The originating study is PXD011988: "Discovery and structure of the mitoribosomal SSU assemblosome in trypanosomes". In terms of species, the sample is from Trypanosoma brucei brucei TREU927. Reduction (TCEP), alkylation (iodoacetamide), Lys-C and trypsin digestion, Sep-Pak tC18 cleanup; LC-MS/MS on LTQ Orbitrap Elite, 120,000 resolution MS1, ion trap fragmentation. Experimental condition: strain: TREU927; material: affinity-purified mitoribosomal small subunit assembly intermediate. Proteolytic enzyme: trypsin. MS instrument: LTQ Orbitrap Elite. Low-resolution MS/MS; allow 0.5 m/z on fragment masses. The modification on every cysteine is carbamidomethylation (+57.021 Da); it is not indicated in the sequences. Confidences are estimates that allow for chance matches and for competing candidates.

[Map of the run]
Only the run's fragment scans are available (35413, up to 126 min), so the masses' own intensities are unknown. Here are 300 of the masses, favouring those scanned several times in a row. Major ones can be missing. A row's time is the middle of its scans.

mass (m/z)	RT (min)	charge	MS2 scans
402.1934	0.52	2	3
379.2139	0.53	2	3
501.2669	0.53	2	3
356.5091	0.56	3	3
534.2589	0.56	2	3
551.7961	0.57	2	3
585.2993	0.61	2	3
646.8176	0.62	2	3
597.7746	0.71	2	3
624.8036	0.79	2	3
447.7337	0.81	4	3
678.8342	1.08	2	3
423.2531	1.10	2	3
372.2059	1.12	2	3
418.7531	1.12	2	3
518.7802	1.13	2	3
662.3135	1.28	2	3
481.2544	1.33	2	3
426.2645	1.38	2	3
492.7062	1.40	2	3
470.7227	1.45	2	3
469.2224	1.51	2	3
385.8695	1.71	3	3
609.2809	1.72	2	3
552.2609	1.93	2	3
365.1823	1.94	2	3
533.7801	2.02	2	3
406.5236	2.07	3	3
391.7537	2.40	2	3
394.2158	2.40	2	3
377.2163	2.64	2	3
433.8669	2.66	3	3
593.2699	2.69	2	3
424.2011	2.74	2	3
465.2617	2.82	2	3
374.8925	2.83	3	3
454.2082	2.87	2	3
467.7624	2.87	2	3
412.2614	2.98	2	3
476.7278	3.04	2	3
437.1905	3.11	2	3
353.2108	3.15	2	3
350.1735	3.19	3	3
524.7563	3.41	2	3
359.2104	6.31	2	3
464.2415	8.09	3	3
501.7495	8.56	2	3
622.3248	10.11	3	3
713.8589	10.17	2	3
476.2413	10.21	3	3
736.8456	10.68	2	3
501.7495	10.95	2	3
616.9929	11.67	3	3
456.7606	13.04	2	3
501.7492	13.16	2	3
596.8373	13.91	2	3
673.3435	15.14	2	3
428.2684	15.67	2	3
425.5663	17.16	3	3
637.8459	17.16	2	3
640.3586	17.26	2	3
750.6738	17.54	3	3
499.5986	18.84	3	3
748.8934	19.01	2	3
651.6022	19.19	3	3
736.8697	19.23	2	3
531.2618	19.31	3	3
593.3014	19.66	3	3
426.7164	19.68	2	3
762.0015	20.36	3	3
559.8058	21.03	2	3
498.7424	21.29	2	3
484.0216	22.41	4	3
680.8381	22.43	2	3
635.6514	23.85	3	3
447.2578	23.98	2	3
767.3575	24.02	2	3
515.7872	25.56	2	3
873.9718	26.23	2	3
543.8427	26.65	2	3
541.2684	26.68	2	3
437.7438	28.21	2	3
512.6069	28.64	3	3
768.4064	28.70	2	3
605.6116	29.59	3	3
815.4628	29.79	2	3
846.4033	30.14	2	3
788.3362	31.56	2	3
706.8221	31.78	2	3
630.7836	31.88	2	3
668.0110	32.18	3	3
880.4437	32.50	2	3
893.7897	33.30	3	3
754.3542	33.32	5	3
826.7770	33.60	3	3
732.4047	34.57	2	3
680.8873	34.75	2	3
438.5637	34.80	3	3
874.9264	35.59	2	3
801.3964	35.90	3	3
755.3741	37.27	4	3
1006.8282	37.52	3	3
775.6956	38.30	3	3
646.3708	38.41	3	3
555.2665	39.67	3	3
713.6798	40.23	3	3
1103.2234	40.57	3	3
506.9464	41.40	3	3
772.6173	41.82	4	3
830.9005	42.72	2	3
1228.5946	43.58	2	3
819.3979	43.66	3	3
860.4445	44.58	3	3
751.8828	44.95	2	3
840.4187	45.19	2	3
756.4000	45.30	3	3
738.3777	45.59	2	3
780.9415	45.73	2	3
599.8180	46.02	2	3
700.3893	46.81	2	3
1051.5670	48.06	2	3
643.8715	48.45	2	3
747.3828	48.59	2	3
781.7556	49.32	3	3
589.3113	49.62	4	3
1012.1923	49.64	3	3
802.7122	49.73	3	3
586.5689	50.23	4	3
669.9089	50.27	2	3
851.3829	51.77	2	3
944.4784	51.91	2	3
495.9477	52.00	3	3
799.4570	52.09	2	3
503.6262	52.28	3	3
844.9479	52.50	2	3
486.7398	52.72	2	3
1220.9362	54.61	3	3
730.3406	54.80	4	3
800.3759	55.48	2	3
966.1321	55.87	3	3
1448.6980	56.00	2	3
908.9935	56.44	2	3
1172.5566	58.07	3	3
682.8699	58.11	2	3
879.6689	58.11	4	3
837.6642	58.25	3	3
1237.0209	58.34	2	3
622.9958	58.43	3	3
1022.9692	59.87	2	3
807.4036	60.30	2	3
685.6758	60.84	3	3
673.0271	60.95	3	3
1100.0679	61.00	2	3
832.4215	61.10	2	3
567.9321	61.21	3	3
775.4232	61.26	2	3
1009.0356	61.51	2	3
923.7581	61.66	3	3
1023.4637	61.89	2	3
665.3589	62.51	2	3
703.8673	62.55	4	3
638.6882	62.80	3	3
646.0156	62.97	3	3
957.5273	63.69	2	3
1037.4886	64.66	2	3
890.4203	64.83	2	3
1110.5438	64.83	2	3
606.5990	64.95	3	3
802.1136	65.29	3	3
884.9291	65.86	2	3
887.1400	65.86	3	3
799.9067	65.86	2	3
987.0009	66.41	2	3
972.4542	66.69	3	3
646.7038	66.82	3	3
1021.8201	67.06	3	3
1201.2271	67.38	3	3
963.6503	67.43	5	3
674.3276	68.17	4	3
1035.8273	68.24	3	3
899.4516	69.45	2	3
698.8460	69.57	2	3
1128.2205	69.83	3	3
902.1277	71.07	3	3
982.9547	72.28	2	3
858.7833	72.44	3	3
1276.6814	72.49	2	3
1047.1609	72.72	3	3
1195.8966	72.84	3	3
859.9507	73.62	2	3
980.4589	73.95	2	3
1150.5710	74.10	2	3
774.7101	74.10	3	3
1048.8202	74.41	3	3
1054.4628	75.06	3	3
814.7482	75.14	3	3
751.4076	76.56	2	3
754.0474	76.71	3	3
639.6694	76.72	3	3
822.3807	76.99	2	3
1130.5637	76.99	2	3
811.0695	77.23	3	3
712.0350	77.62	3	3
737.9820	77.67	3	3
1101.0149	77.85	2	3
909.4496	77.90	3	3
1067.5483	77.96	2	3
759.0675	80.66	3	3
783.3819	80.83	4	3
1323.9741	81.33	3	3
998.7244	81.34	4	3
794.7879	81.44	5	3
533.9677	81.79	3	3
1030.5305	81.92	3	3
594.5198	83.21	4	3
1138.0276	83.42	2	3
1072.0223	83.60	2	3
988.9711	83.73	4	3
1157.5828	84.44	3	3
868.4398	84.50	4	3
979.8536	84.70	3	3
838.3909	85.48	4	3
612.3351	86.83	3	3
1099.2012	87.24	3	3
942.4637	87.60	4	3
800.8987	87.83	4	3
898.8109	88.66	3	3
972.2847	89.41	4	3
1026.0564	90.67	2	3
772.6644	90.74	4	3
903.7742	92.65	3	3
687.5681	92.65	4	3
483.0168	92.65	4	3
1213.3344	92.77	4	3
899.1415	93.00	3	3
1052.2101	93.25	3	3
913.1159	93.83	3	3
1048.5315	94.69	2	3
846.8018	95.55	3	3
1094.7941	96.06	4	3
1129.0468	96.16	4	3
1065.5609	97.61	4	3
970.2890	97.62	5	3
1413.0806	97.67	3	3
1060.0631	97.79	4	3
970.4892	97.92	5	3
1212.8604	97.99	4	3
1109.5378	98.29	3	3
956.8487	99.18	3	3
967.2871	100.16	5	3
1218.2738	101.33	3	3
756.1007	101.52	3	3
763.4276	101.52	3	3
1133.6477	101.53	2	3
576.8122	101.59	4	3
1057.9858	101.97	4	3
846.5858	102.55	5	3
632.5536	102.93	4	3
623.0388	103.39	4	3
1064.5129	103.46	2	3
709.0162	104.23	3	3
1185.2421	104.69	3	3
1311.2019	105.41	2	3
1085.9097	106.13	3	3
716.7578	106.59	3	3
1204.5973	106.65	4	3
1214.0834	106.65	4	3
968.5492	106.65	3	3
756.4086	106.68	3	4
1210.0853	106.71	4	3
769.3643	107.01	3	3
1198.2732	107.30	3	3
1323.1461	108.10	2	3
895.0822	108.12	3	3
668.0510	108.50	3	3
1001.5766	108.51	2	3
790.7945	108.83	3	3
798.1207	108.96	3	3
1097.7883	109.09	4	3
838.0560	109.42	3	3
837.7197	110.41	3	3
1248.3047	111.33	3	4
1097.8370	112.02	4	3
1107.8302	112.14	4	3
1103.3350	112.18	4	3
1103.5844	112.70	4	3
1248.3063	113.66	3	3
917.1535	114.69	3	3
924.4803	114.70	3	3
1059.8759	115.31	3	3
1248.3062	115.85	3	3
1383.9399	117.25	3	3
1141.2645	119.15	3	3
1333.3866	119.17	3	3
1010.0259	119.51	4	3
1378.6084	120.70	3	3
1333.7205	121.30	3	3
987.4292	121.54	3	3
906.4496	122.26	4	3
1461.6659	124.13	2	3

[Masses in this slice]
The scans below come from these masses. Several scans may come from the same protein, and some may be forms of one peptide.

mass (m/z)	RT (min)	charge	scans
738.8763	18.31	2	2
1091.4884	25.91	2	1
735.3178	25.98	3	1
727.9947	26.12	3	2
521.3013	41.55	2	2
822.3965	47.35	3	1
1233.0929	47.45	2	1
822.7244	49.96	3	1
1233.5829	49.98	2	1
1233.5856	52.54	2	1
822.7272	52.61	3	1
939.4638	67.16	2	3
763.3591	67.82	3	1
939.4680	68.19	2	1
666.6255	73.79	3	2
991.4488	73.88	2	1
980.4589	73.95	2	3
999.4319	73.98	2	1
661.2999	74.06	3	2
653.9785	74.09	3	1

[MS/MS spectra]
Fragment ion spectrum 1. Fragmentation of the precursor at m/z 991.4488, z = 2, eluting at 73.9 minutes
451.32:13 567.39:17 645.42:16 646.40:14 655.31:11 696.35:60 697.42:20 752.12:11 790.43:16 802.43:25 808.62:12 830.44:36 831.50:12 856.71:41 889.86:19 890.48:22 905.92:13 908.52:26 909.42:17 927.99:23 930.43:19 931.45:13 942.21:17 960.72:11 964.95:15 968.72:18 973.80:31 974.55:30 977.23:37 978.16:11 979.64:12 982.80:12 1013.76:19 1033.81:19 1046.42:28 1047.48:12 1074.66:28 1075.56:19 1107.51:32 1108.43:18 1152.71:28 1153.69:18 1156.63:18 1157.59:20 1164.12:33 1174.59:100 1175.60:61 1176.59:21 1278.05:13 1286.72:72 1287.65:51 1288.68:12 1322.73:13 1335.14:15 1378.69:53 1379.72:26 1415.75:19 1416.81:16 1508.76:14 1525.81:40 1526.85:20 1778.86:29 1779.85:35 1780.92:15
Peptide candidates:
- GNVSVFGFPFPDESFEGK with a sodium ion in place of a proton (+21.982 Da); the site is not settled, probability 0.90
From: Peptidyl-prolyl cis-trans isomerase (Tb07.28B13.640, Q57WF8)
Assigned peaks: 567.39: y5, 696.35: y6, 697.42: y6 M+1, 790.43: b8-H2O, 808.62: b8, 856.71: y15^2, 905.92: y16^2, 930.43: y8, 931.45: y8 M+1, 982.80: parent-H2O^2, 1157.59: y10-NH3, 1174.59: y10, 1175.60: y10 M+1, 1286.72: b12, 1287.65: b12 M+1, 1378.69: y12, 1379.72: y12 M+1, 1415.75: b13, 1416.81: b13 M+1, 1508.76: y13-NH3, 1525.81: y13, 1526.85: y13 M+1, 1778.86: b16, 1779.85: b16 M+1

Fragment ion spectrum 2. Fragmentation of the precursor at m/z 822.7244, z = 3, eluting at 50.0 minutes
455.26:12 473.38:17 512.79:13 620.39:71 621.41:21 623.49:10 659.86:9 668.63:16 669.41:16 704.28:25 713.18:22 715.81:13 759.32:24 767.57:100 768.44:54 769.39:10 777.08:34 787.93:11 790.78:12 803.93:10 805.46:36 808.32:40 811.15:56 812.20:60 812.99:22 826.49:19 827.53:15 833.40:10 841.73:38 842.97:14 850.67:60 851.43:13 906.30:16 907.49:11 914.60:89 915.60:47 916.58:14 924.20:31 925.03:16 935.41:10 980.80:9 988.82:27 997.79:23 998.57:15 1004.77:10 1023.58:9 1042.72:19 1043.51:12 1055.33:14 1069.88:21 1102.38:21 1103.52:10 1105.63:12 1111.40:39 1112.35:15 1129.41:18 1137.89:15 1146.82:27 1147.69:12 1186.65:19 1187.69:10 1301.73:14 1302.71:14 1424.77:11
Peptide candidates:
- GTVAMAHSAPNQN[+0.9840]GSQFFFNLAR, probability 0.90
From: Peptidyl-prolyl cis-trans isomerase (Tb07.28B13.640, Q57WF8)
Assigned peaks: 455.26: y4-H2O, 473.38: y4, 620.39: y5, 621.41: y5 M+1, 713.18: b15^2, 715.81: y12^2, 767.57: y6, 768.44: y6 M+1, 777.08: b16^2, 803.93: y22^3, 826.49: b9, 841.73: b17-H2O^2, 850.67: b17^2, 914.60: y7, 915.60: y7 M+1, 924.20: b18^2, 997.79: b19^2, 1042.72: y8, 1069.88: y19^2, 1111.40: b21^2, 1146.82: b22^2, 1186.65: y10, 1187.69: y10 M+1, 1301.73: y11, 1302.71: y11 M+1, 1424.77: b15

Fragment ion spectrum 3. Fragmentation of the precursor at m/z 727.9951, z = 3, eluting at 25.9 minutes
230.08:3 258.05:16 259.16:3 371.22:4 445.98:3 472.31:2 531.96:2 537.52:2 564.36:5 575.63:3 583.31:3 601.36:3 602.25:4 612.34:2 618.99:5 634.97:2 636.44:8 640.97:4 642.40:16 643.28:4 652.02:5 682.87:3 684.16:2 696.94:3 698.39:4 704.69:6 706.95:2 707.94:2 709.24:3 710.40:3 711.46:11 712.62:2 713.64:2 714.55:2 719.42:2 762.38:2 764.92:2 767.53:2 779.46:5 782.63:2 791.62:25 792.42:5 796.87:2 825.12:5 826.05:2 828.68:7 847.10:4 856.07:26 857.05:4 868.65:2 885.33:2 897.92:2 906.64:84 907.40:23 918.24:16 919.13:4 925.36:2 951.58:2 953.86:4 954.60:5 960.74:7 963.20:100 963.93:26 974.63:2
Peptide candidates:
- AWITECGQSSGDKLEDTER, probability 0.99
From: Peptidyl-prolyl cis-trans isomerase (Tb07.28B13.640, Q57WF8)
Assigned peaks: 230.08: a2, 258.05: b2, 371.22: b3, 472.31: b4, 583.31: b5-H2O, 601.36: b5, 618.99: y11^2, 636.44: y17-H2O^3, 642.40: y17^3, 682.87: y12^2, 711.46: y13^2, 767.53: b14^2, 791.62: y14^2, 856.07: y15^2, 906.64: y16^2, 963.20: y17^2

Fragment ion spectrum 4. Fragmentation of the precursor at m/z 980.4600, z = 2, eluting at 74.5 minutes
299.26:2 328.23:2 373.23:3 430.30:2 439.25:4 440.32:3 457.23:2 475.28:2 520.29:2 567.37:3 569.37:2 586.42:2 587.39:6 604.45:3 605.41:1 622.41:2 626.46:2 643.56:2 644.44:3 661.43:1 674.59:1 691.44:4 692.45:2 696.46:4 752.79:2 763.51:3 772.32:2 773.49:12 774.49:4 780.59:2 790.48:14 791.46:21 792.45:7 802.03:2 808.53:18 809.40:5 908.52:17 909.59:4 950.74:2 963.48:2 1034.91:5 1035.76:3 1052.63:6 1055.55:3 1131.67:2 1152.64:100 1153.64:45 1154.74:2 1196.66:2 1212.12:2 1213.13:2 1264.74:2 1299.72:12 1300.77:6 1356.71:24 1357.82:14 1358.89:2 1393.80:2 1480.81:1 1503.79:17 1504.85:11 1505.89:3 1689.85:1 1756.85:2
Against scan 1, this peptide measures about 21.98 Da lighter. Shared peaks include scan 1's b8, y5 and y6. Shifted by that mass: scan 1's b12 to 1264.74, b13 to 1393.80, b16 to 1756.85, y8 to 908.52, y10 to 1152.64.
Peptide candidates:
- GNVSVFGFPFPDESFEGK, probability 0.99
From: Peptidyl-prolyl cis-trans isomerase (Tb07.28B13.640, Q57WF8)
Assigned peaks: 439.25: b5-H2O, 457.23: b5, 567.37: y5, 586.42: b6-H2O, 587.39: b6-NH3, 604.45: b6, 643.56: b7-H2O, 644.44: b7-NH3, 661.43: b7, 696.46: y6, 790.48: b8-H2O, 791.46: b8-NH3, 792.45: b8-NH3 M+1, 802.03: y14^2, 808.53: b8, 809.40: b8 M+1, 908.52: y8, 909.59: y8 M+1, 1052.63: b10, 1055.55: y9, 1131.67: b11-H2O, 1152.64: y10, 1153.64: y10 M+1, 1264.74: b12, 1299.72: y11, 1300.77: y11 M+1, 1356.71: y12, 1357.82: y12 M+1, 1393.80: b13, 1480.81: b14, 1503.79: y13, 1504.85: y13 M+1, 1756.85: b16

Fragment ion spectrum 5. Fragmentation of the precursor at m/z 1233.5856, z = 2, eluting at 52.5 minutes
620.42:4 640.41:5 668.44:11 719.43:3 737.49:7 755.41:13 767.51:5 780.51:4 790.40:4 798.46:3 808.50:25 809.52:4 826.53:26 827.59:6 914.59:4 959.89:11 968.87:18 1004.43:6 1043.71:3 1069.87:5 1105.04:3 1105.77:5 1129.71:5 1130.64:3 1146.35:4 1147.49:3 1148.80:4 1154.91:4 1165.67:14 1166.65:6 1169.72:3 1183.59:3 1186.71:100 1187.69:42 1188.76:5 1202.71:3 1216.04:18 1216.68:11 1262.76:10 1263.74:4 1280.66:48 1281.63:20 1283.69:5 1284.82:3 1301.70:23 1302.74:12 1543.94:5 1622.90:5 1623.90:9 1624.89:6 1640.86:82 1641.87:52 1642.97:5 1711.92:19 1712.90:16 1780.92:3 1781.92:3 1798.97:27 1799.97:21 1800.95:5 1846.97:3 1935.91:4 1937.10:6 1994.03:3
Same neutral mass as scan 2, in a different charge state, but 3 min later. Shared peaks include scan 2's b9, y5, y6, y7, y10 and y11.
Peptide candidates:
- GTVAMAHSAPNQN[+0.9840]GSQFFFNLAR, probability 0.98
From: Peptidyl-prolyl cis-trans isomerase (Tb07.28B13.640, Q57WF8)
Assigned peaks: 620.42: y5, 640.41: a7, 668.44: b7, 737.49: b8-H2O, 755.41: b8, 767.51: y6, 798.46: a9, 808.50: b9-H2O, 809.52: b9-H2O M+1, 826.53: b9, 827.59: b9 M+1, 914.59: y7, 968.87: y17^2, 1105.04: y20^2, 1129.71: y9, 1130.64: y9 M+1, 1165.67: b12, 1166.65: b12 M+1, 1169.72: y10-NH3, 1186.71: y10, 1187.69: y10 M+1, 1262.76: b13-H2O, 1280.66: b13, 1281.63: b13 M+1, 1283.69: y11-H2O, 1284.82: y11-H2O M+1, 1301.70: y11, 1302.74: y11 M+1, 1543.94: y13, 1622.90: y14-H2O, 1623.90: y14-NH3, 1624.89: y14-NH3 M+1, 1640.86: y14, 1641.87: y14 M+1, 1711.92: y15, 1712.90: y15 M+1, 1780.92: y16-H2O, 1798.97: y16, 1799.97: y16 M+1, 1846.97: b18, 1935.91: y17, 1994.03: b19

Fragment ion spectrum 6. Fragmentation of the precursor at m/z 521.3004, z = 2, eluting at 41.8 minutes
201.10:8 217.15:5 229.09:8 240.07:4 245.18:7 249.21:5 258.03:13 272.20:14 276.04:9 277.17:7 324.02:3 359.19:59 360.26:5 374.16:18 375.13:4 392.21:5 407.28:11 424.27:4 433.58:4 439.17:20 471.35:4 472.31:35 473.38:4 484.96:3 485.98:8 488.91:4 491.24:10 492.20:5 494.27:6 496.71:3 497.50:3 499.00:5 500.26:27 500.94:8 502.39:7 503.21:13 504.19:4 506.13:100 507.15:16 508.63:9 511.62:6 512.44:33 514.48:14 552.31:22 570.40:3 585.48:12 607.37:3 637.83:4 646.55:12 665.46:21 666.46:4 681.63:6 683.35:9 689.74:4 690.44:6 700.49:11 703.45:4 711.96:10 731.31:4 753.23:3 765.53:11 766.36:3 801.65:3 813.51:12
Peptide candidates:
- EVLDILSPR, probability 0.99
From: Peptidyl-prolyl cis-trans isomerase (Tb07.28B13.640, Q57WF8)
Assigned peaks: 201.10: a2, 229.09: b2, 272.20: y2, 359.19: y3, 360.26: y3 M+1, 407.28: y7^2, 439.17: b4-H2O, 472.31: y4, 473.38: y4 M+1, 512.44: parent-H2O^2, 552.31: b5-H2O, 570.40: b5, 585.48: y5, 665.46: b6-H2O, 666.46: b6-H2O M+1, 683.35: b6 or y6-NH3, 700.49: y6, 813.51: y7

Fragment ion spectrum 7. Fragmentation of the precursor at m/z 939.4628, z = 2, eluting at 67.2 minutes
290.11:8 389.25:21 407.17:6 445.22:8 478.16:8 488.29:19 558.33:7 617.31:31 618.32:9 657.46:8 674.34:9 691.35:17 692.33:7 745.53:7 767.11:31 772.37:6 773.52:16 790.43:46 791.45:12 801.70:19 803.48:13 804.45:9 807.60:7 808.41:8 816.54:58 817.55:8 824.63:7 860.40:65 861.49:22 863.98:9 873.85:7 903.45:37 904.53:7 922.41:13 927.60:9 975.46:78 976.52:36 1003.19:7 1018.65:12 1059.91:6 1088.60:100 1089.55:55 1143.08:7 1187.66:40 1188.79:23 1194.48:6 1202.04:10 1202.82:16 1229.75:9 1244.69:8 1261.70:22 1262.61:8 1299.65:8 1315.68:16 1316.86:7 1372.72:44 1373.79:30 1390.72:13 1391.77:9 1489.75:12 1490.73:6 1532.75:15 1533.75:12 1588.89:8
Peptide candidates:
- FVVCGQVIDGWEVVDR, probability 0.99
From: Peptidyl-prolyl cis-trans isomerase (Tb07.28B13.640, Q57WF8)
Assigned peaks: 290.11: y2, 389.25: y3, 478.16: a4, 488.29: y4 or b4-H2O, 617.31: y5, 618.32: y5 M+1, 674.34: b6-NH3, 691.35: b6, 692.33: b6 M+1, 767.11: y13^2, 772.37: b7-H2O, 773.52: b7-NH3, 790.43: b7, 791.45: b7 M+1, 803.48: y6, 807.60: y14-H2O^2, 816.54: y14^2, 860.40: y7, 861.49: y7 M+1, 903.45: b8, 904.53: b8 M+1, 975.46: y8, 976.52: y8 M+1, 1018.65: b9, 1088.60: y9, 1089.55: y9 M+1, 1187.66: y10, 1188.79: y10 M+1, 1244.69: b11-NH3, 1261.70: b11, 1262.61: b11 M+1, 1315.68: y11, 1316.86: y11 M+1, 1372.72: y12, 1373.79: y12 M+1, 1390.72: b12, 1391.77: b12 M+1, 1489.75: b13, 1490.73: b13 M+1, 1532.75: y13, 1533.75: y13 M+1, 1588.89: b14

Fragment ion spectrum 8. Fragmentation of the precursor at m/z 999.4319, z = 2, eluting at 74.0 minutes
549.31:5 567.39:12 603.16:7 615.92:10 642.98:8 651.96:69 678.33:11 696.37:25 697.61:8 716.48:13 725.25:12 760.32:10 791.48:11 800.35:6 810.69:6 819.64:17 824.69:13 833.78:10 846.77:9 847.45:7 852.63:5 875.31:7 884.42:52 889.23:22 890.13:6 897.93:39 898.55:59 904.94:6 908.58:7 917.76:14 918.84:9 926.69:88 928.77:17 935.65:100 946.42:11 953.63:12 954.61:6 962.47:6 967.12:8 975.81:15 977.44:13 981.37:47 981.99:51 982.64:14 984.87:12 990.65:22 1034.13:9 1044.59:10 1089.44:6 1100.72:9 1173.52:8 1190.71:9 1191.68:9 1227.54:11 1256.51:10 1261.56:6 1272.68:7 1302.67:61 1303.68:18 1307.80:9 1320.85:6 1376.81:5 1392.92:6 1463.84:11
Peptide candidates:
- GNVSVFGFPFPDESFEGK with a calcium ion in place of two protons (+37.947 Da); the site is not settled, probability 0.40
From: Peptidyl-prolyl cis-trans isomerase (Tb07.28B13.640, Q57WF8), if the peptide is right
Assigned peaks: 549.31: y5-H2O, 567.39: y5, 678.33: y6-H2O, 696.37: y6, 791.48: b8-NH3, 904.94: y16-H2O^2, 946.42: y8, 990.65: parent-H2O^2, 1173.52: y10-NH3, 1190.71: y10, 1302.67: b12, 1303.68: b12 M+1, 1376.81: y12-H2O

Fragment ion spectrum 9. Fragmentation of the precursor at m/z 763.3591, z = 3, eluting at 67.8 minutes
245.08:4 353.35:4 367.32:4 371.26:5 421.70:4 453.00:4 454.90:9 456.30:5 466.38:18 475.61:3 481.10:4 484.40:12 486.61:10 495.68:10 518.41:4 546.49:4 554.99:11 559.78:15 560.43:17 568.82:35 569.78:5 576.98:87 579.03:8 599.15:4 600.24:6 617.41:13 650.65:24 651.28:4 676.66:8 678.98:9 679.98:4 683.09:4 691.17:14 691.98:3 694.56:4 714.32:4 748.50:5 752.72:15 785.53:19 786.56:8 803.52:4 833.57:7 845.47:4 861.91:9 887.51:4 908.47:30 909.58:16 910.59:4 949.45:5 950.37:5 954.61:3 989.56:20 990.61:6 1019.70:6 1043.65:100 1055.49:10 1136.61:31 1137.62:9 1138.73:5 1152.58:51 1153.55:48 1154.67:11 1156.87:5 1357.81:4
Compared with scan 4, this peptide measures about 328.15 Da heavier. The peaks in common include that scan's y8, y9 and y10. Shifted by that mass: scan 4's b5 to 785.53 (b8 here), b7 to 989.56 (b10 here), b8 to 1136.61 (b11 here).
Peptide candidates:
- DGRGNVSVFGFPFPDESFEGK, probability 0.90
From: Peptidyl-prolyl cis-trans isomerase (Tb07.28B13.640, Q57WF8)
Assigned peaks: 454.90: y8^2, 486.61: b10-H2O^2 or b10-NH3^2, 495.68: b10^2, 559.78: b11-H2O^2, 568.82: b11^2, 576.98: y10^2, 617.41: b12^2, 650.65: y11^2, 678.98: y12^2, 691.17: b13^2, 752.72: y13^2, 785.53: b8, 786.56: b8 M+1, 845.47: y15^2, 908.47: y8, 909.58: y8 M+1, 989.56: b10, 990.61: b10 M+1, 1055.49: y9, 1136.61: b11, 1137.62: b11 M+1, 1152.58: y10

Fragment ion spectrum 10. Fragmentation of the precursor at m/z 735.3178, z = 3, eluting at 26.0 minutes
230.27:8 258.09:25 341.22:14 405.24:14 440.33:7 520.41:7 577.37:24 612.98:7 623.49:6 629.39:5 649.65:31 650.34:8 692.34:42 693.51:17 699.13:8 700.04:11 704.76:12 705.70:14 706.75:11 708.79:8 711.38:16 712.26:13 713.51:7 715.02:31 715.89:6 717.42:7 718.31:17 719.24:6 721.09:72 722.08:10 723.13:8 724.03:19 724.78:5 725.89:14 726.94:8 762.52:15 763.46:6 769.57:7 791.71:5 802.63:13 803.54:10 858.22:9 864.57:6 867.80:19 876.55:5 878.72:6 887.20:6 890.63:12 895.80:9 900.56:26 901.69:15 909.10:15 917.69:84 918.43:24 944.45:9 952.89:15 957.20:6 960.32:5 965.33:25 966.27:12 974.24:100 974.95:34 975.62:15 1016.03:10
Compared with scan 3, this peptide measures about 21.97 Da heavier. Shared peaks include that scan's b2. Moved by the same mass, divided by the ion's charge: scan 3's y14^2 to 802.63, y16^2 to 917.69, y17^2 to 974.24.
Peptide candidates:
- AWITECGQSSGDKLEDTER and a sodium ion in place of a proton (+21.982 Da), position not fixed by the fragments, probability 0.90
From: Peptidyl-prolyl cis-trans isomerase (Tb07.28B13.640, Q57WF8)
Assigned peaks: 230.27: a2, 258.09: b2, 405.24: y3, 520.41: y4, 649.65: y17^3 or y5, 762.52: y6, 763.46: y6 M+1, 769.57: b14-H2O^2, 802.63: y14^2, 890.63: y7, 900.56: b16^2, 917.69: y16^2, 974.24: y17^2

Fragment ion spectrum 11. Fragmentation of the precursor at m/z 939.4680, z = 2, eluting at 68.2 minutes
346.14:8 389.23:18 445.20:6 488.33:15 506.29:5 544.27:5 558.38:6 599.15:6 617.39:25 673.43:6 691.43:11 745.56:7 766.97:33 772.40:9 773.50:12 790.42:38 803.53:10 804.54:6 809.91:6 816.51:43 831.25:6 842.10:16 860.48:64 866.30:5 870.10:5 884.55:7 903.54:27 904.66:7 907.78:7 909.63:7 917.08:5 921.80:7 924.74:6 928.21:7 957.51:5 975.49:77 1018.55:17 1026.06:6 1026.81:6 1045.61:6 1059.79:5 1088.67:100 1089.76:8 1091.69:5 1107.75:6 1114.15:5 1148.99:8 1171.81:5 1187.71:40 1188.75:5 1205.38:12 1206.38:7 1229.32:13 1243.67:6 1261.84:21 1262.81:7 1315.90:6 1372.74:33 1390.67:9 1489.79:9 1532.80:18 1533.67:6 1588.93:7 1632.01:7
Same precursor as scan 7. Shared peaks include scan 7's y7, y8, y9, y10, y12, y13, y13^2 and y14^2.
Peptide candidates:
- FVVCGQVIDGWEVVDR, probability 0.99
From: Peptidyl-prolyl cis-trans isomerase (Tb07.28B13.640, Q57WF8)
Assigned peaks: 346.14: b3, 389.23: y3, 488.33: y4 or b4-H2O, 506.29: b4, 617.39: y5, 673.43: b6-H2O, 691.43: b6, 766.97: y13^2, 772.40: b7-H2O, 773.50: b7-NH3, 790.42: b7, 803.53: y6, 804.54: y6 M+1, 816.51: y14^2, 860.48: y7, 903.54: b8, 904.66: b8 M+1, 957.51: y8-H2O, 975.49: y8, 1018.55: b9, 1088.67: y9, 1089.76: y9 M+1, 1187.71: y10, 1188.75: y10 M+1, 1243.67: b11-H2O, 1261.84: b11, 1262.81: b11 M+1, 1372.74: y12, 1390.67: b12, 1489.79: b13, 1532.80: y13, 1533.67: y13 M+1, 1588.93: b14

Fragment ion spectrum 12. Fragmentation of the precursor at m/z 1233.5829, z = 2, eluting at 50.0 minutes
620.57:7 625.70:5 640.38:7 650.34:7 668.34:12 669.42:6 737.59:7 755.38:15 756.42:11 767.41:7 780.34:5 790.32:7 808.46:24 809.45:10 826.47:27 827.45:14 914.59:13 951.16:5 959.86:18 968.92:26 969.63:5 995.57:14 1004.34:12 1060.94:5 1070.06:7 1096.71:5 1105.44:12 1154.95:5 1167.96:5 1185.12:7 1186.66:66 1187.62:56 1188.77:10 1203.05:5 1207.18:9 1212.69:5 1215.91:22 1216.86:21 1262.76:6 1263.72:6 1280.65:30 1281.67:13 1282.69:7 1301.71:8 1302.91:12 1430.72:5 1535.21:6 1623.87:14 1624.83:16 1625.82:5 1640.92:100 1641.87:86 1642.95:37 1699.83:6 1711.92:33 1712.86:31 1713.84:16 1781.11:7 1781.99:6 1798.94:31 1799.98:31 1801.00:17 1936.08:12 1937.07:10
The same neutral mass as scan 2, at another charge and at about the same time. The peaks in common include scan 2's b9, y5, y6, y7, y10 and y11.
Peptide candidates:
- GTVAMAHSAPNQN[+0.9840]GSQFFFNLAR, probability 0.98
From: Peptidyl-prolyl cis-trans isomerase (Tb07.28B13.640, Q57WF8)
Assigned peaks: 620.57: y5, 640.38: a7, 650.34: b7-H2O, 668.34: b7, 669.42: b7 M+1, 755.38: b8, 767.41: y6, 808.46: b9-H2O, 809.45: b9-H2O M+1, 826.47: b9, 827.45: b9 M+1, 914.59: y7, 968.92: y17^2, 1004.34: y18^2, 1105.44: y20^2, 1186.66: y10, 1187.62: y10 M+1, 1262.76: b13-H2O, 1263.72: b13-NH3, 1280.65: b13, 1281.67: b13 M+1, 1301.71: y11, 1623.87: y14-NH3, 1624.83: y14-NH3 M+1, 1640.92: y14, 1641.87: y14 M+1, 1699.83: b17, 1711.92: y15, 1712.86: y15 M+1, 1798.94: y16, 1799.98: y16 M+1, 1936.08: y17, 1937.07: y17 M+1

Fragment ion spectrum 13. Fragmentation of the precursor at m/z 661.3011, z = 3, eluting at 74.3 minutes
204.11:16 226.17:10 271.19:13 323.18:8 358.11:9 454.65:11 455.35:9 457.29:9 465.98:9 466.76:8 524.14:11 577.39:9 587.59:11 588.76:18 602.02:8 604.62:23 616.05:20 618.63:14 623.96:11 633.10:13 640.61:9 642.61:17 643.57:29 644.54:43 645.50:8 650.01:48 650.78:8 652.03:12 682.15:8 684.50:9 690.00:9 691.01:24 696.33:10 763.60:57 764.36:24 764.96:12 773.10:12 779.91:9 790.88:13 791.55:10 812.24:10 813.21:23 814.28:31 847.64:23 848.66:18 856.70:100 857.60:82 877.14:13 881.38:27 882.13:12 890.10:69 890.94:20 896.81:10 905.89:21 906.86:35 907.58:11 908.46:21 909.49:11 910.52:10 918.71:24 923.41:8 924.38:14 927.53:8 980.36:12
Peptide candidates: no reliable match

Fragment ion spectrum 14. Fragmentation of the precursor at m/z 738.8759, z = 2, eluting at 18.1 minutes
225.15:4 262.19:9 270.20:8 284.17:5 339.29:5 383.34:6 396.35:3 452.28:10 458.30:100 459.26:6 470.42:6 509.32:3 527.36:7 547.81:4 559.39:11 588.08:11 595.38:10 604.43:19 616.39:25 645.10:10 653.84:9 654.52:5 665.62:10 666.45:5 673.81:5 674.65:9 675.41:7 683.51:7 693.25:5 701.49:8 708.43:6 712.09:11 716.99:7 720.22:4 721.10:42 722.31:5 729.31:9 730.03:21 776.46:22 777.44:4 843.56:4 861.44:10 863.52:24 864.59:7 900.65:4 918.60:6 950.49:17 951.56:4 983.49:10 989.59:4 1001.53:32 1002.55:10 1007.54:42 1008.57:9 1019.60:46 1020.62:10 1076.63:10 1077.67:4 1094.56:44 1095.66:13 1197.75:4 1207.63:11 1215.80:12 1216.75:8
Peptide candidates:
- VAVLSGSSCGTPVSR, probability 0.99
From: Peptidyl-prolyl cis-trans isomerase (Tb07.28B13.640, Q57WF8)
Assigned peaks: 262.19: y2, 270.20: b3, 383.34: b4, 452.28: b5-H2O, 458.30: y4, 459.26: y4 M+1, 470.42: b5, 509.32: b6-H2O, 527.36: b6, 547.81: y11^2, 559.39: y5, 595.38: y12-H2O^2, 604.43: y12^2, 616.39: y6, 645.10: y13-H2O^2, 653.84: y13^2, 683.51: b8-H2O, 701.49: b8, 730.03: parent-H2O^2, 776.46: y7, 777.44: y7 M+1, 843.56: b9-H2O, 861.44: b9, 863.52: y8, 864.59: y8 M+1, 918.60: b10, 950.49: y9, 951.56: y9 M+1, 989.59: y10-H2O, 1001.53: b11-H2O, 1002.55: b11-H2O M+1, 1007.54: y10, 1008.57: y10 M+1, 1019.60: b11, 1020.62: b11 M+1, 1076.63: y11-H2O, 1077.67: y11-H2O M+1, 1094.56: y11, 1095.66: y11 M+1, 1197.75: b13-H2O, 1207.63: y12, 1215.80: b13, 1216.75: b13 M+1

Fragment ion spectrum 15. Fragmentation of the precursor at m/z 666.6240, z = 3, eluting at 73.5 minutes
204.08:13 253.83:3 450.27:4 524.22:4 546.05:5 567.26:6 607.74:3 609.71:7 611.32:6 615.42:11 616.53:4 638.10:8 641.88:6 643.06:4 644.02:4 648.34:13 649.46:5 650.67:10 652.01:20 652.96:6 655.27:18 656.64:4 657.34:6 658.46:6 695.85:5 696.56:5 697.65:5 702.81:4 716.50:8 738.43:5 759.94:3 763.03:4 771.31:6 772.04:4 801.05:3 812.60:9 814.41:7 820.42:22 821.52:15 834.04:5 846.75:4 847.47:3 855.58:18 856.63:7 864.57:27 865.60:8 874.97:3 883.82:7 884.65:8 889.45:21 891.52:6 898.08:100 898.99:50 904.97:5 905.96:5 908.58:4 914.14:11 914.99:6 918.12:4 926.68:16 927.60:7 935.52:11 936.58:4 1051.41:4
Peptide candidates: unidentified

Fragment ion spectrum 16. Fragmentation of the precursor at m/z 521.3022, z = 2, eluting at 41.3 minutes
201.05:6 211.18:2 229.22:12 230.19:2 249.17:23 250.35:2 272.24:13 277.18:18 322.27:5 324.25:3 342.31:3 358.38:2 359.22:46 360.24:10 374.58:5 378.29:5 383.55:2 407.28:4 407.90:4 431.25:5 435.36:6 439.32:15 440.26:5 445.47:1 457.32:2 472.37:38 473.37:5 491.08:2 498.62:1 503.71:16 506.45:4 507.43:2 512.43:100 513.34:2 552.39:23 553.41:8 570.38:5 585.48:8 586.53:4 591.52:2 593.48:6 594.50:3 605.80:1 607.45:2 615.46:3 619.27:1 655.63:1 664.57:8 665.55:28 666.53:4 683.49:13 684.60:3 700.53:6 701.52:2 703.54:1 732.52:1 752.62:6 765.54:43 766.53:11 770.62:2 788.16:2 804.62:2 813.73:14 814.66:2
Same precursor as scan 6. The peaks in common include that scan's b2, b5, y2, y3, y4, y5, y6 and y7.
Peptide candidates:
- EVLDILSPR, probability 0.99
From: Peptidyl-prolyl cis-trans isomerase (Tb07.28B13.640, Q57WF8)
Assigned peaks: 211.18: b2-H2O, 229.22: b2, 272.24: y2, 324.25: b3-H2O, 359.22: y3, 360.24: y3 M+1, 439.32: b4-H2O, 440.26: b4-H2O M+1, 457.32: b4, 472.37: y4, 473.37: y4 M+1, 512.43: parent-H2O^2, 552.39: b5-H2O, 553.41: b5-H2O M+1, 570.38: b5, 585.48: y5, 586.53: y5 M+1, 665.55: b6-H2O, 666.53: b6-H2O M+1, 683.49: b6, 684.60: b6 M+1, 700.53: y6, 701.52: y6 M+1, 813.73: y7, 814.66: y7 M+1

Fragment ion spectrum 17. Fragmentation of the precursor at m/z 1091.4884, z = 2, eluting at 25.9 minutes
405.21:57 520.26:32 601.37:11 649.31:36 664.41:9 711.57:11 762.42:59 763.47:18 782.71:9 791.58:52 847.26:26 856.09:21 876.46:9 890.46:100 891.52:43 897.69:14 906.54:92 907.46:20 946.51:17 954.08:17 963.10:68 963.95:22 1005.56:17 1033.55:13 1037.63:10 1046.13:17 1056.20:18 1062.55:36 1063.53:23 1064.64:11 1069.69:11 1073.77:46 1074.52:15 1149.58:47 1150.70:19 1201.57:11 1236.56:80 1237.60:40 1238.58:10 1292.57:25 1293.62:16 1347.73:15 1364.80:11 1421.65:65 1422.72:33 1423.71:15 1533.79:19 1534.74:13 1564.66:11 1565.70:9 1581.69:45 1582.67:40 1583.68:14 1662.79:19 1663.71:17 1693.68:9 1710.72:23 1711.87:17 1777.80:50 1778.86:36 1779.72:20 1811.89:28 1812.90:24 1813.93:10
Same neutral mass as scan 3, at another charge and at about the same time. Shared peaks include scan 3's b5, y13^2, y14^2, y15^2, y16^2 and y17^2.
Peptide candidates:
- AWITECGQSSGDKLEDTER, probability 0.99
From: Peptidyl-prolyl cis-trans isomerase (Tb07.28B13.640, Q57WF8)
Assigned peaks: 405.21: y3, 520.26: y4, 601.37: b5, 649.31: y5, 711.57: y13^2, 762.42: y6, 763.47: y6 M+1, 791.58: y14^2, 856.09: y15^2, 890.46: y7, 891.52: y7 M+1, 906.54: y16^2, 946.51: b8, 954.08: y17-H2O^2, 963.10: y17^2, 1005.56: y8, 1033.55: b9, 1056.20: y18^2, 1062.55: y9, 1063.53: y9 M+1, 1149.58: y10, 1150.70: y10 M+1, 1236.56: y11, 1237.60: y11 M+1, 1292.57: b12, 1293.62: b12 M+1, 1364.80: y12, 1421.65: y13, 1422.72: y13 M+1, 1533.79: b14, 1534.74: b14 M+1, 1564.66: y14-NH3, 1565.70: y14-NH3 M+1, 1581.69: y14, 1582.67: y14 M+1, 1662.79: b15, 1663.71: b15 M+1, 1693.68: y15-NH3, 1710.72: y15, 1711.87: y15 M+1, 1777.80: b16, 1778.86: b16 M+1, 1811.89: y16, 1812.90: y16 M+1

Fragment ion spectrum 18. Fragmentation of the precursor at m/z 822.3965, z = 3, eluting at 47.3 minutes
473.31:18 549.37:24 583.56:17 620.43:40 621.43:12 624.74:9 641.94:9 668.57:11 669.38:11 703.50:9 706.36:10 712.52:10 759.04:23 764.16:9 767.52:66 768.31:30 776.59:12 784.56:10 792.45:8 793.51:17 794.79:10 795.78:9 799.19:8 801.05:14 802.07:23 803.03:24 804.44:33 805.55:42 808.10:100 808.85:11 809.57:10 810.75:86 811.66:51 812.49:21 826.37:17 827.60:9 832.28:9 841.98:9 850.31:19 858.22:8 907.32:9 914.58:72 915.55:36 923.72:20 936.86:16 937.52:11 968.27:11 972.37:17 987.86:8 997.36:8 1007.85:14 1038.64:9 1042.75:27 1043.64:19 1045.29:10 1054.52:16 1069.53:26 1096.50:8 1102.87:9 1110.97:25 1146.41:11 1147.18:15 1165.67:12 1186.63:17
Relative to scan 12, this peptide measures about 0.98 Da lighter. Shared peaks include scan 12's b9, y5, y6, y7 and y10.
Peptide candidates:
- GTVAMAHSAPNQNGSQFFFNLAR, probability 0.99
From: Peptidyl-prolyl cis-trans isomerase (Tb07.28B13.640, Q57WF8)
Assigned peaks: 473.31: y4, 583.56: b12^2, 620.43: y5, 621.43: y5 M+1, 712.52: b15^2, 767.52: y6, 776.59: b16^2, 826.37: b9, 914.58: y7, 915.55: y7 M+1, 923.72: b18^2, 968.27: y17^2, 1042.75: y8, 1043.64: y8 M+1, 1165.67: b12, 1186.63: y10

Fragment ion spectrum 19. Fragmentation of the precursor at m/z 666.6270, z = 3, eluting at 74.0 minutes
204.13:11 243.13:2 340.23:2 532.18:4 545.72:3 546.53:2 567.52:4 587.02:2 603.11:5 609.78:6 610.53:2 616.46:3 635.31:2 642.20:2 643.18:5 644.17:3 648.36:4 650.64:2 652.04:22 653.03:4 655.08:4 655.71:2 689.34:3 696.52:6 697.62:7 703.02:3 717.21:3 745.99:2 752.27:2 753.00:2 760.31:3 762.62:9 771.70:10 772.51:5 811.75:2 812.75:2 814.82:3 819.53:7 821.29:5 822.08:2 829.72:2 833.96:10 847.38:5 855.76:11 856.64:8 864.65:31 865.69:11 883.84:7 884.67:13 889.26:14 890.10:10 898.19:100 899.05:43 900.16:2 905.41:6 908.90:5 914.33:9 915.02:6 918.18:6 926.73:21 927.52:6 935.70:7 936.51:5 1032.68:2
Peptide candidates: no peptide assigned

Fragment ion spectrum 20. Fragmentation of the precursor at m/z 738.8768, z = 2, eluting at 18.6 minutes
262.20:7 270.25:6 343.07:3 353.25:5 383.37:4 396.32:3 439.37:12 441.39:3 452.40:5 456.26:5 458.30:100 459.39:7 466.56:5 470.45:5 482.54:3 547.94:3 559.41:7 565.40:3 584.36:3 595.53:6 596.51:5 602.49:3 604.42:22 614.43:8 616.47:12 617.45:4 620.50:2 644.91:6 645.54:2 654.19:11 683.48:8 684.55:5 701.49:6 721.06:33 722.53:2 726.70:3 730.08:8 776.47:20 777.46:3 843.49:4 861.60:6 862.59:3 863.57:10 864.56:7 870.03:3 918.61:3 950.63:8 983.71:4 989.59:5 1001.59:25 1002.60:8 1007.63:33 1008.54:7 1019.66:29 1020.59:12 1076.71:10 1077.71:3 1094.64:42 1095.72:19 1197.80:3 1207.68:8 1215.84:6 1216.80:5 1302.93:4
The same precursor as scan 14 and at about the same time. The peaks in common include scan 14's y8, y9, y10, y11, y11^2, y12, y12^2 and y13^2.
Peptide candidates:
- VAVLSGSSCGTPVSR, probability 0.99
From: Peptidyl-prolyl cis-trans isomerase (Tb07.28B13.640, Q57WF8)
Assigned peaks: 262.20: y2, 270.25: b3, 383.37: b4, 441.39: y4-NH3, 452.40: b5-H2O, 458.30: y4, 459.39: y4 M+1, 470.45: b5, 547.94: y11^2, 559.41: y5, 604.42: y12^2, 614.43: b7, 616.47: y6, 617.45: y6 M+1, 654.19: y13^2, 683.48: b8-H2O, 701.49: b8, 730.08: parent-H2O^2, 776.47: y7, 777.46: y7 M+1, 843.49: b9-H2O, 861.60: b9, 862.59: b9 M+1, 863.57: y8, 864.56: y8 M+1, 918.61: b10, 950.63: y9, 989.59: y10-H2O, 1001.59: b11-H2O, 1002.60: b11-H2O M+1, 1007.63: y10, 1008.54: y10 M+1, 1019.66: b11, 1020.59: b11 M+1, 1094.64: y11, 1095.72: y11 M+1, 1197.80: b13-H2O, 1207.68: y12, 1215.84: b13, 1216.80: b13 M+1

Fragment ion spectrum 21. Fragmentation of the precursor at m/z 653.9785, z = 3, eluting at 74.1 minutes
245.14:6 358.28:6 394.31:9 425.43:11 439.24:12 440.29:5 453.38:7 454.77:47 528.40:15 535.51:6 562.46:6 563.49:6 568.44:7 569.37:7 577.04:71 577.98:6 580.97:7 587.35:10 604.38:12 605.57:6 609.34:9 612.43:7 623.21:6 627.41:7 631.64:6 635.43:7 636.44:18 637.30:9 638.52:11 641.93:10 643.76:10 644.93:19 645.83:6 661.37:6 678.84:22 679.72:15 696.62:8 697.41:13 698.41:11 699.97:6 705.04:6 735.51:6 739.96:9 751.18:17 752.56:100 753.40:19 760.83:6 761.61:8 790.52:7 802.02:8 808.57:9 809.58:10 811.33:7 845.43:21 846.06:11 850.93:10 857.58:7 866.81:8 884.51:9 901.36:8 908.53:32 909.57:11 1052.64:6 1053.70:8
Same neutral mass as scan 4, at another charge and at about the same time. Recurring here: that scan's b6, b7, b8, b10, y8 and y14^2.
Peptide candidates:
- GNVSVFGFPFPDESFEGK, probability 0.99
From: Peptidyl-prolyl cis-trans isomerase (Tb07.28B13.640, Q57WF8)
Assigned peaks: 358.28: b4, 439.24: b5-H2O, 453.38: b9^2, 454.77: y8^2, 528.40: y9^2, 577.04: y10^2, 587.35: b6-NH3, 604.38: b6, 605.57: b6 M+1, 661.37: b7, 678.84: y12^2, 697.41: b13^2, 752.56: y13^2, 802.02: y14^2, 808.57: b8, 811.33: y7, 845.43: y15^2, 908.53: y8, 909.57: y8 M+1, 1052.64: b10

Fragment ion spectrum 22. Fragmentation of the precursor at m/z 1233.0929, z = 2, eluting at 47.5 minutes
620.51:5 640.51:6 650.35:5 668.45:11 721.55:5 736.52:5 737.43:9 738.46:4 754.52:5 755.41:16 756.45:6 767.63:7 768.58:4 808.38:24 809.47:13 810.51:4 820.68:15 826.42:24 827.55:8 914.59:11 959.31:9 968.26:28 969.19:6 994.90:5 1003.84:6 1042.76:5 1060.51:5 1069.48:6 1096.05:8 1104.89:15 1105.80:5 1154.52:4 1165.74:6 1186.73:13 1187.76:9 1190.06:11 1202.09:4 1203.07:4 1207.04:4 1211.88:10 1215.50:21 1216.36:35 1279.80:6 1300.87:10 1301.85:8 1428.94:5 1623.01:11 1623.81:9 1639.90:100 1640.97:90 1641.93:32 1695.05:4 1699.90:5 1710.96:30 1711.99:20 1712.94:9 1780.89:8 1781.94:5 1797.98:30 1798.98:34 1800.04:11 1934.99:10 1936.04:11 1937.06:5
Same neutral mass as scan 18, at another charge and at about the same time. The peaks in common include scan 18's b9, b12, y5, y6, y7, y8, y10 and y17^2.
Peptide candidates:
- GTVAMAHSAPNQNGSQFFFNLAR, probability 0.99
From: Peptidyl-prolyl cis-trans isomerase (Tb07.28B13.640, Q57WF8)
Assigned peaks: 620.51: y5, 650.35: b7-H2O, 668.45: b7, 737.43: b8-H2O, 755.41: b8, 756.45: b8 M+1, 767.63: y6, 768.58: y6 M+1, 808.38: b9-H2O, 809.47: b9-H2O M+1, 820.68: y14^2, 826.42: b9, 827.55: b9 M+1, 914.59: y7, 968.26: y17^2, 1042.76: y8, 1104.89: y20^2, 1165.74: b12, 1186.73: y10, 1187.76: y10 M+1, 1279.80: b13, 1300.87: y11, 1301.85: y11 M+1, 1428.94: y12, 1639.90: y14, 1640.97: y14 M+1, 1710.96: y15, 1711.99: y15 M+1, 1780.89: y16-NH3, 1781.94: y16-NH3 M+1, 1797.98: y16, 1798.98: y16 M+1, 1934.99: y17, 1936.04: y17 M+1

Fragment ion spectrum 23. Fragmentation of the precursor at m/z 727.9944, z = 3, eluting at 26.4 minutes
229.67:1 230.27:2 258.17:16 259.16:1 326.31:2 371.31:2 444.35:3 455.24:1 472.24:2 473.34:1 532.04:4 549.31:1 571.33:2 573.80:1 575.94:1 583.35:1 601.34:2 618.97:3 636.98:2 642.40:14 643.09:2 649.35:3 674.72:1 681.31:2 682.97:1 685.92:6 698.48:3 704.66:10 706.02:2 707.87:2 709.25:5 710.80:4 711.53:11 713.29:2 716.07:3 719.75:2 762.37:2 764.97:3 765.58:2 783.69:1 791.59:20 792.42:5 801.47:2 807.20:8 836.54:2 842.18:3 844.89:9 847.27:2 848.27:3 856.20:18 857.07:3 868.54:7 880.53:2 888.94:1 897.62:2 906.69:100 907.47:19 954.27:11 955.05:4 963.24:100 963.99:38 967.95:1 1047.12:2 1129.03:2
The same neutral mass as scan 17, at another charge and at about the same time. Recurring here: that scan's y5, y13^2, y14^2, y15^2, y16^2 and y17^2.
Peptide candidates:
- AWITECGQSSGDKLEDTER, probability 0.99
From: Peptidyl-prolyl cis-trans isomerase (Tb07.28B13.640, Q57WF8)
Assigned peaks: 258.17: b2, 444.35: a4, 472.24: b4, 532.04: y9^2, 618.97: y11^2, 642.40: y17^3, 649.35: y5, 704.66: y18^3, 710.80: b13^2, 711.53: y13^2, 791.59: y14^2, 856.20: y15^2, 906.69: y16^2, 954.27: y17-H2O^2 or y17-NH3^2, 963.24: y17^2, 1047.12: y18-H2O^2

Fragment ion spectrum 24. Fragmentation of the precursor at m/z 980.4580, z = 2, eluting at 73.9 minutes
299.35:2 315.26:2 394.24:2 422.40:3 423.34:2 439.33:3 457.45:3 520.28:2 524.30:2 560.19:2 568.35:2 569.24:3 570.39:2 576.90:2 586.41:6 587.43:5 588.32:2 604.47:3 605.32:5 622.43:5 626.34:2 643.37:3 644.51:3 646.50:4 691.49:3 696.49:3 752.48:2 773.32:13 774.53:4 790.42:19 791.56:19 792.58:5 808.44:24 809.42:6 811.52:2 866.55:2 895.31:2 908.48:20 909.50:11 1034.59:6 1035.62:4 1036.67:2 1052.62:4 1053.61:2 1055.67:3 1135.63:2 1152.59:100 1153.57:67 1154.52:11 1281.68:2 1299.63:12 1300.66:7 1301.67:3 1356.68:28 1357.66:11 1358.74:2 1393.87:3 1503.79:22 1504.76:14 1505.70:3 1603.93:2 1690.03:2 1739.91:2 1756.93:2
The same precursor as scan 4. The peaks in common include scan 4's b16, y6, y8, y9, y10, y11, y12 and y13.
Peptide candidates:
- GNVSVFGFPFPDESFEGK, probability 0.99
From: Peptidyl-prolyl cis-trans isomerase (Tb07.28B13.640, Q57WF8)
Assigned peaks: 315.26: y3-H2O, 439.33: b5-H2O, 457.45: b5, 586.41: b6-H2O, 604.47: b6, 643.37: b7-H2O, 644.51: b7-NH3, 696.49: y6, 752.48: y13^2, 790.42: b8-H2O, 808.44: b8, 809.42: b8 M+1, 908.48: y8, 909.50: y8 M+1, 1034.59: b10-H2O, 1052.62: b10, 1053.61: b10 M+1, 1055.67: y9, 1135.63: y10-NH3, 1152.59: y10, 1153.57: y10 M+1, 1281.68: y11-H2O, 1299.63: y11, 1300.66: y11 M+1, 1356.68: y12, 1357.66: y12 M+1, 1393.87: b13, 1503.79: y13, 1504.76: y13 M+1, 1739.91: b16-NH3, 1756.93: b16

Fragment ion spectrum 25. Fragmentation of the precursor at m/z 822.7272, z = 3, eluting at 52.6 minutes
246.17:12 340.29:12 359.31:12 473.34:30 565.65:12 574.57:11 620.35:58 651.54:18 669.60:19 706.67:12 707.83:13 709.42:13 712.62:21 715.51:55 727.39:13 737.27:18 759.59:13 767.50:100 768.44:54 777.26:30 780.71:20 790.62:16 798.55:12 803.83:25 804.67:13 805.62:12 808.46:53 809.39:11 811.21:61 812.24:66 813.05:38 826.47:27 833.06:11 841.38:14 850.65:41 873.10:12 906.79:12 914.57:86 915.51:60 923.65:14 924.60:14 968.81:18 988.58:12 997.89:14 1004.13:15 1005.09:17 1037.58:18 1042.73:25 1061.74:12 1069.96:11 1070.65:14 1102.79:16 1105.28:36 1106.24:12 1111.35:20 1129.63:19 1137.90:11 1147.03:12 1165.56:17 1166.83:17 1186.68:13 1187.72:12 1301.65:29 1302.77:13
Same neutral mass as scan 5, at another charge and at about the same time. Shared peaks include scan 5's y5, y6, y7, y9, y10, y11, y17^2 and y20^2.
Peptide candidates:
- GTVAMAHSAPNQN[+0.9840]GSQFFFNLAR, probability 0.95
From: Peptidyl-prolyl cis-trans isomerase (Tb07.28B13.640, Q57WF8)
Assigned peaks: 246.17: y2, 359.31: y3, 473.34: y4, 574.57: b12-H2O^2, 620.35: y5, 651.54: y11^2, 669.60: b14^2, 715.51: y12^2, 727.39: a8, 767.50: y6, 768.44: y6 M+1, 808.46: b9-H2O, 809.39: b9-H2O M+1, 826.47: b9, 850.65: b17^2, 914.57: y7, 915.51: y7 M+1, 968.81: y17^2, 988.58: b19-H2O^2, 1004.13: y18^2, 1037.58: b11, 1042.73: y8, 1105.28: y20^2, 1111.35: b21^2, 1129.63: y9, 1165.56: b12, 1186.68: y10, 1187.72: y10 M+1, 1301.65: y11, 1302.77: y11 M+1

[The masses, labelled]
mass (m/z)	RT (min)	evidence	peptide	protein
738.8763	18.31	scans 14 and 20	VAVLSGSSCGTPVSR	Tb07.28B13.640
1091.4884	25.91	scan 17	AWITECGQSSGDKLEDTER	Tb07.28B13.640
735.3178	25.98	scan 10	AWITECGQSSGDKLEDTER with a sodium ion in place of a proton (+21.982 Da) (unlocalised)	Tb07.28B13.640
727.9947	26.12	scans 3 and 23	AWITECGQSSGDKLEDTER	Tb07.28B13.640
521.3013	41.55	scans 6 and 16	EVLDILSPR	Tb07.28B13.640
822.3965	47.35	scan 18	GTVAMAHSAPNQNGSQFFFNLAR	Tb07.28B13.640
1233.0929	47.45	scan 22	GTVAMAHSAPNQNGSQFFFNLAR	Tb07.28B13.640
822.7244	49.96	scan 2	GTVAMAHSAPNQN[+0.9840]GSQFFFNLAR	Tb07.28B13.640
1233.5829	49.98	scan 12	GTVAMAHSAPNQN[+0.9840]GSQFFFNLAR	Tb07.28B13.640
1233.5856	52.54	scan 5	GTVAMAHSAPNQN[+0.9840]GSQFFFNLAR	Tb07.28B13.640
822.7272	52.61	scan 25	GTVAMAHSAPNQN[+0.9840]GSQFFFNLAR	Tb07.28B13.640
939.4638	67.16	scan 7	FVVCGQVIDGWEVVDR	Tb07.28B13.640
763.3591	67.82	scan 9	DGRGNVSVFGFPFPDESFEGK	Tb07.28B13.640
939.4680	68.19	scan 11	FVVCGQVIDGWEVVDR	Tb07.28B13.640
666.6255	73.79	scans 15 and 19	unknown	-
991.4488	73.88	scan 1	GNVSVFGFPFPDESFEGK with a sodium ion in place of a proton (+21.982 Da); the site is not settled	Tb07.28B13.640
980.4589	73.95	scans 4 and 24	GNVSVFGFPFPDESFEGK	Tb07.28B13.640
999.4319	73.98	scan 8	GNVSVFGFPFPDESFEGK + a calcium ion in place of two protons (+37.947 Da) (site open) (only a guess)	Tb07.28B13.640, if the peptide is right
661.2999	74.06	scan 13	unknown	-
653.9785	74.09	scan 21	GNVSVFGFPFPDESFEGK	Tb07.28B13.640

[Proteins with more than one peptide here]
- Scans 1, 2, 3, 4, 5, 6, 7, 9, 10, 11, 12, 14, 16, 17, 18, 20, 21, 22, 23, 24 and 25: 7 peptides of Peptidyl-prolyl cis-trans isomerase (Tb07.28B13.640, Q57WF8). These scans cover residues 101-121, 128-150, 158-207 and 222-230 of its 231 residues. Scan 8 may belong here too.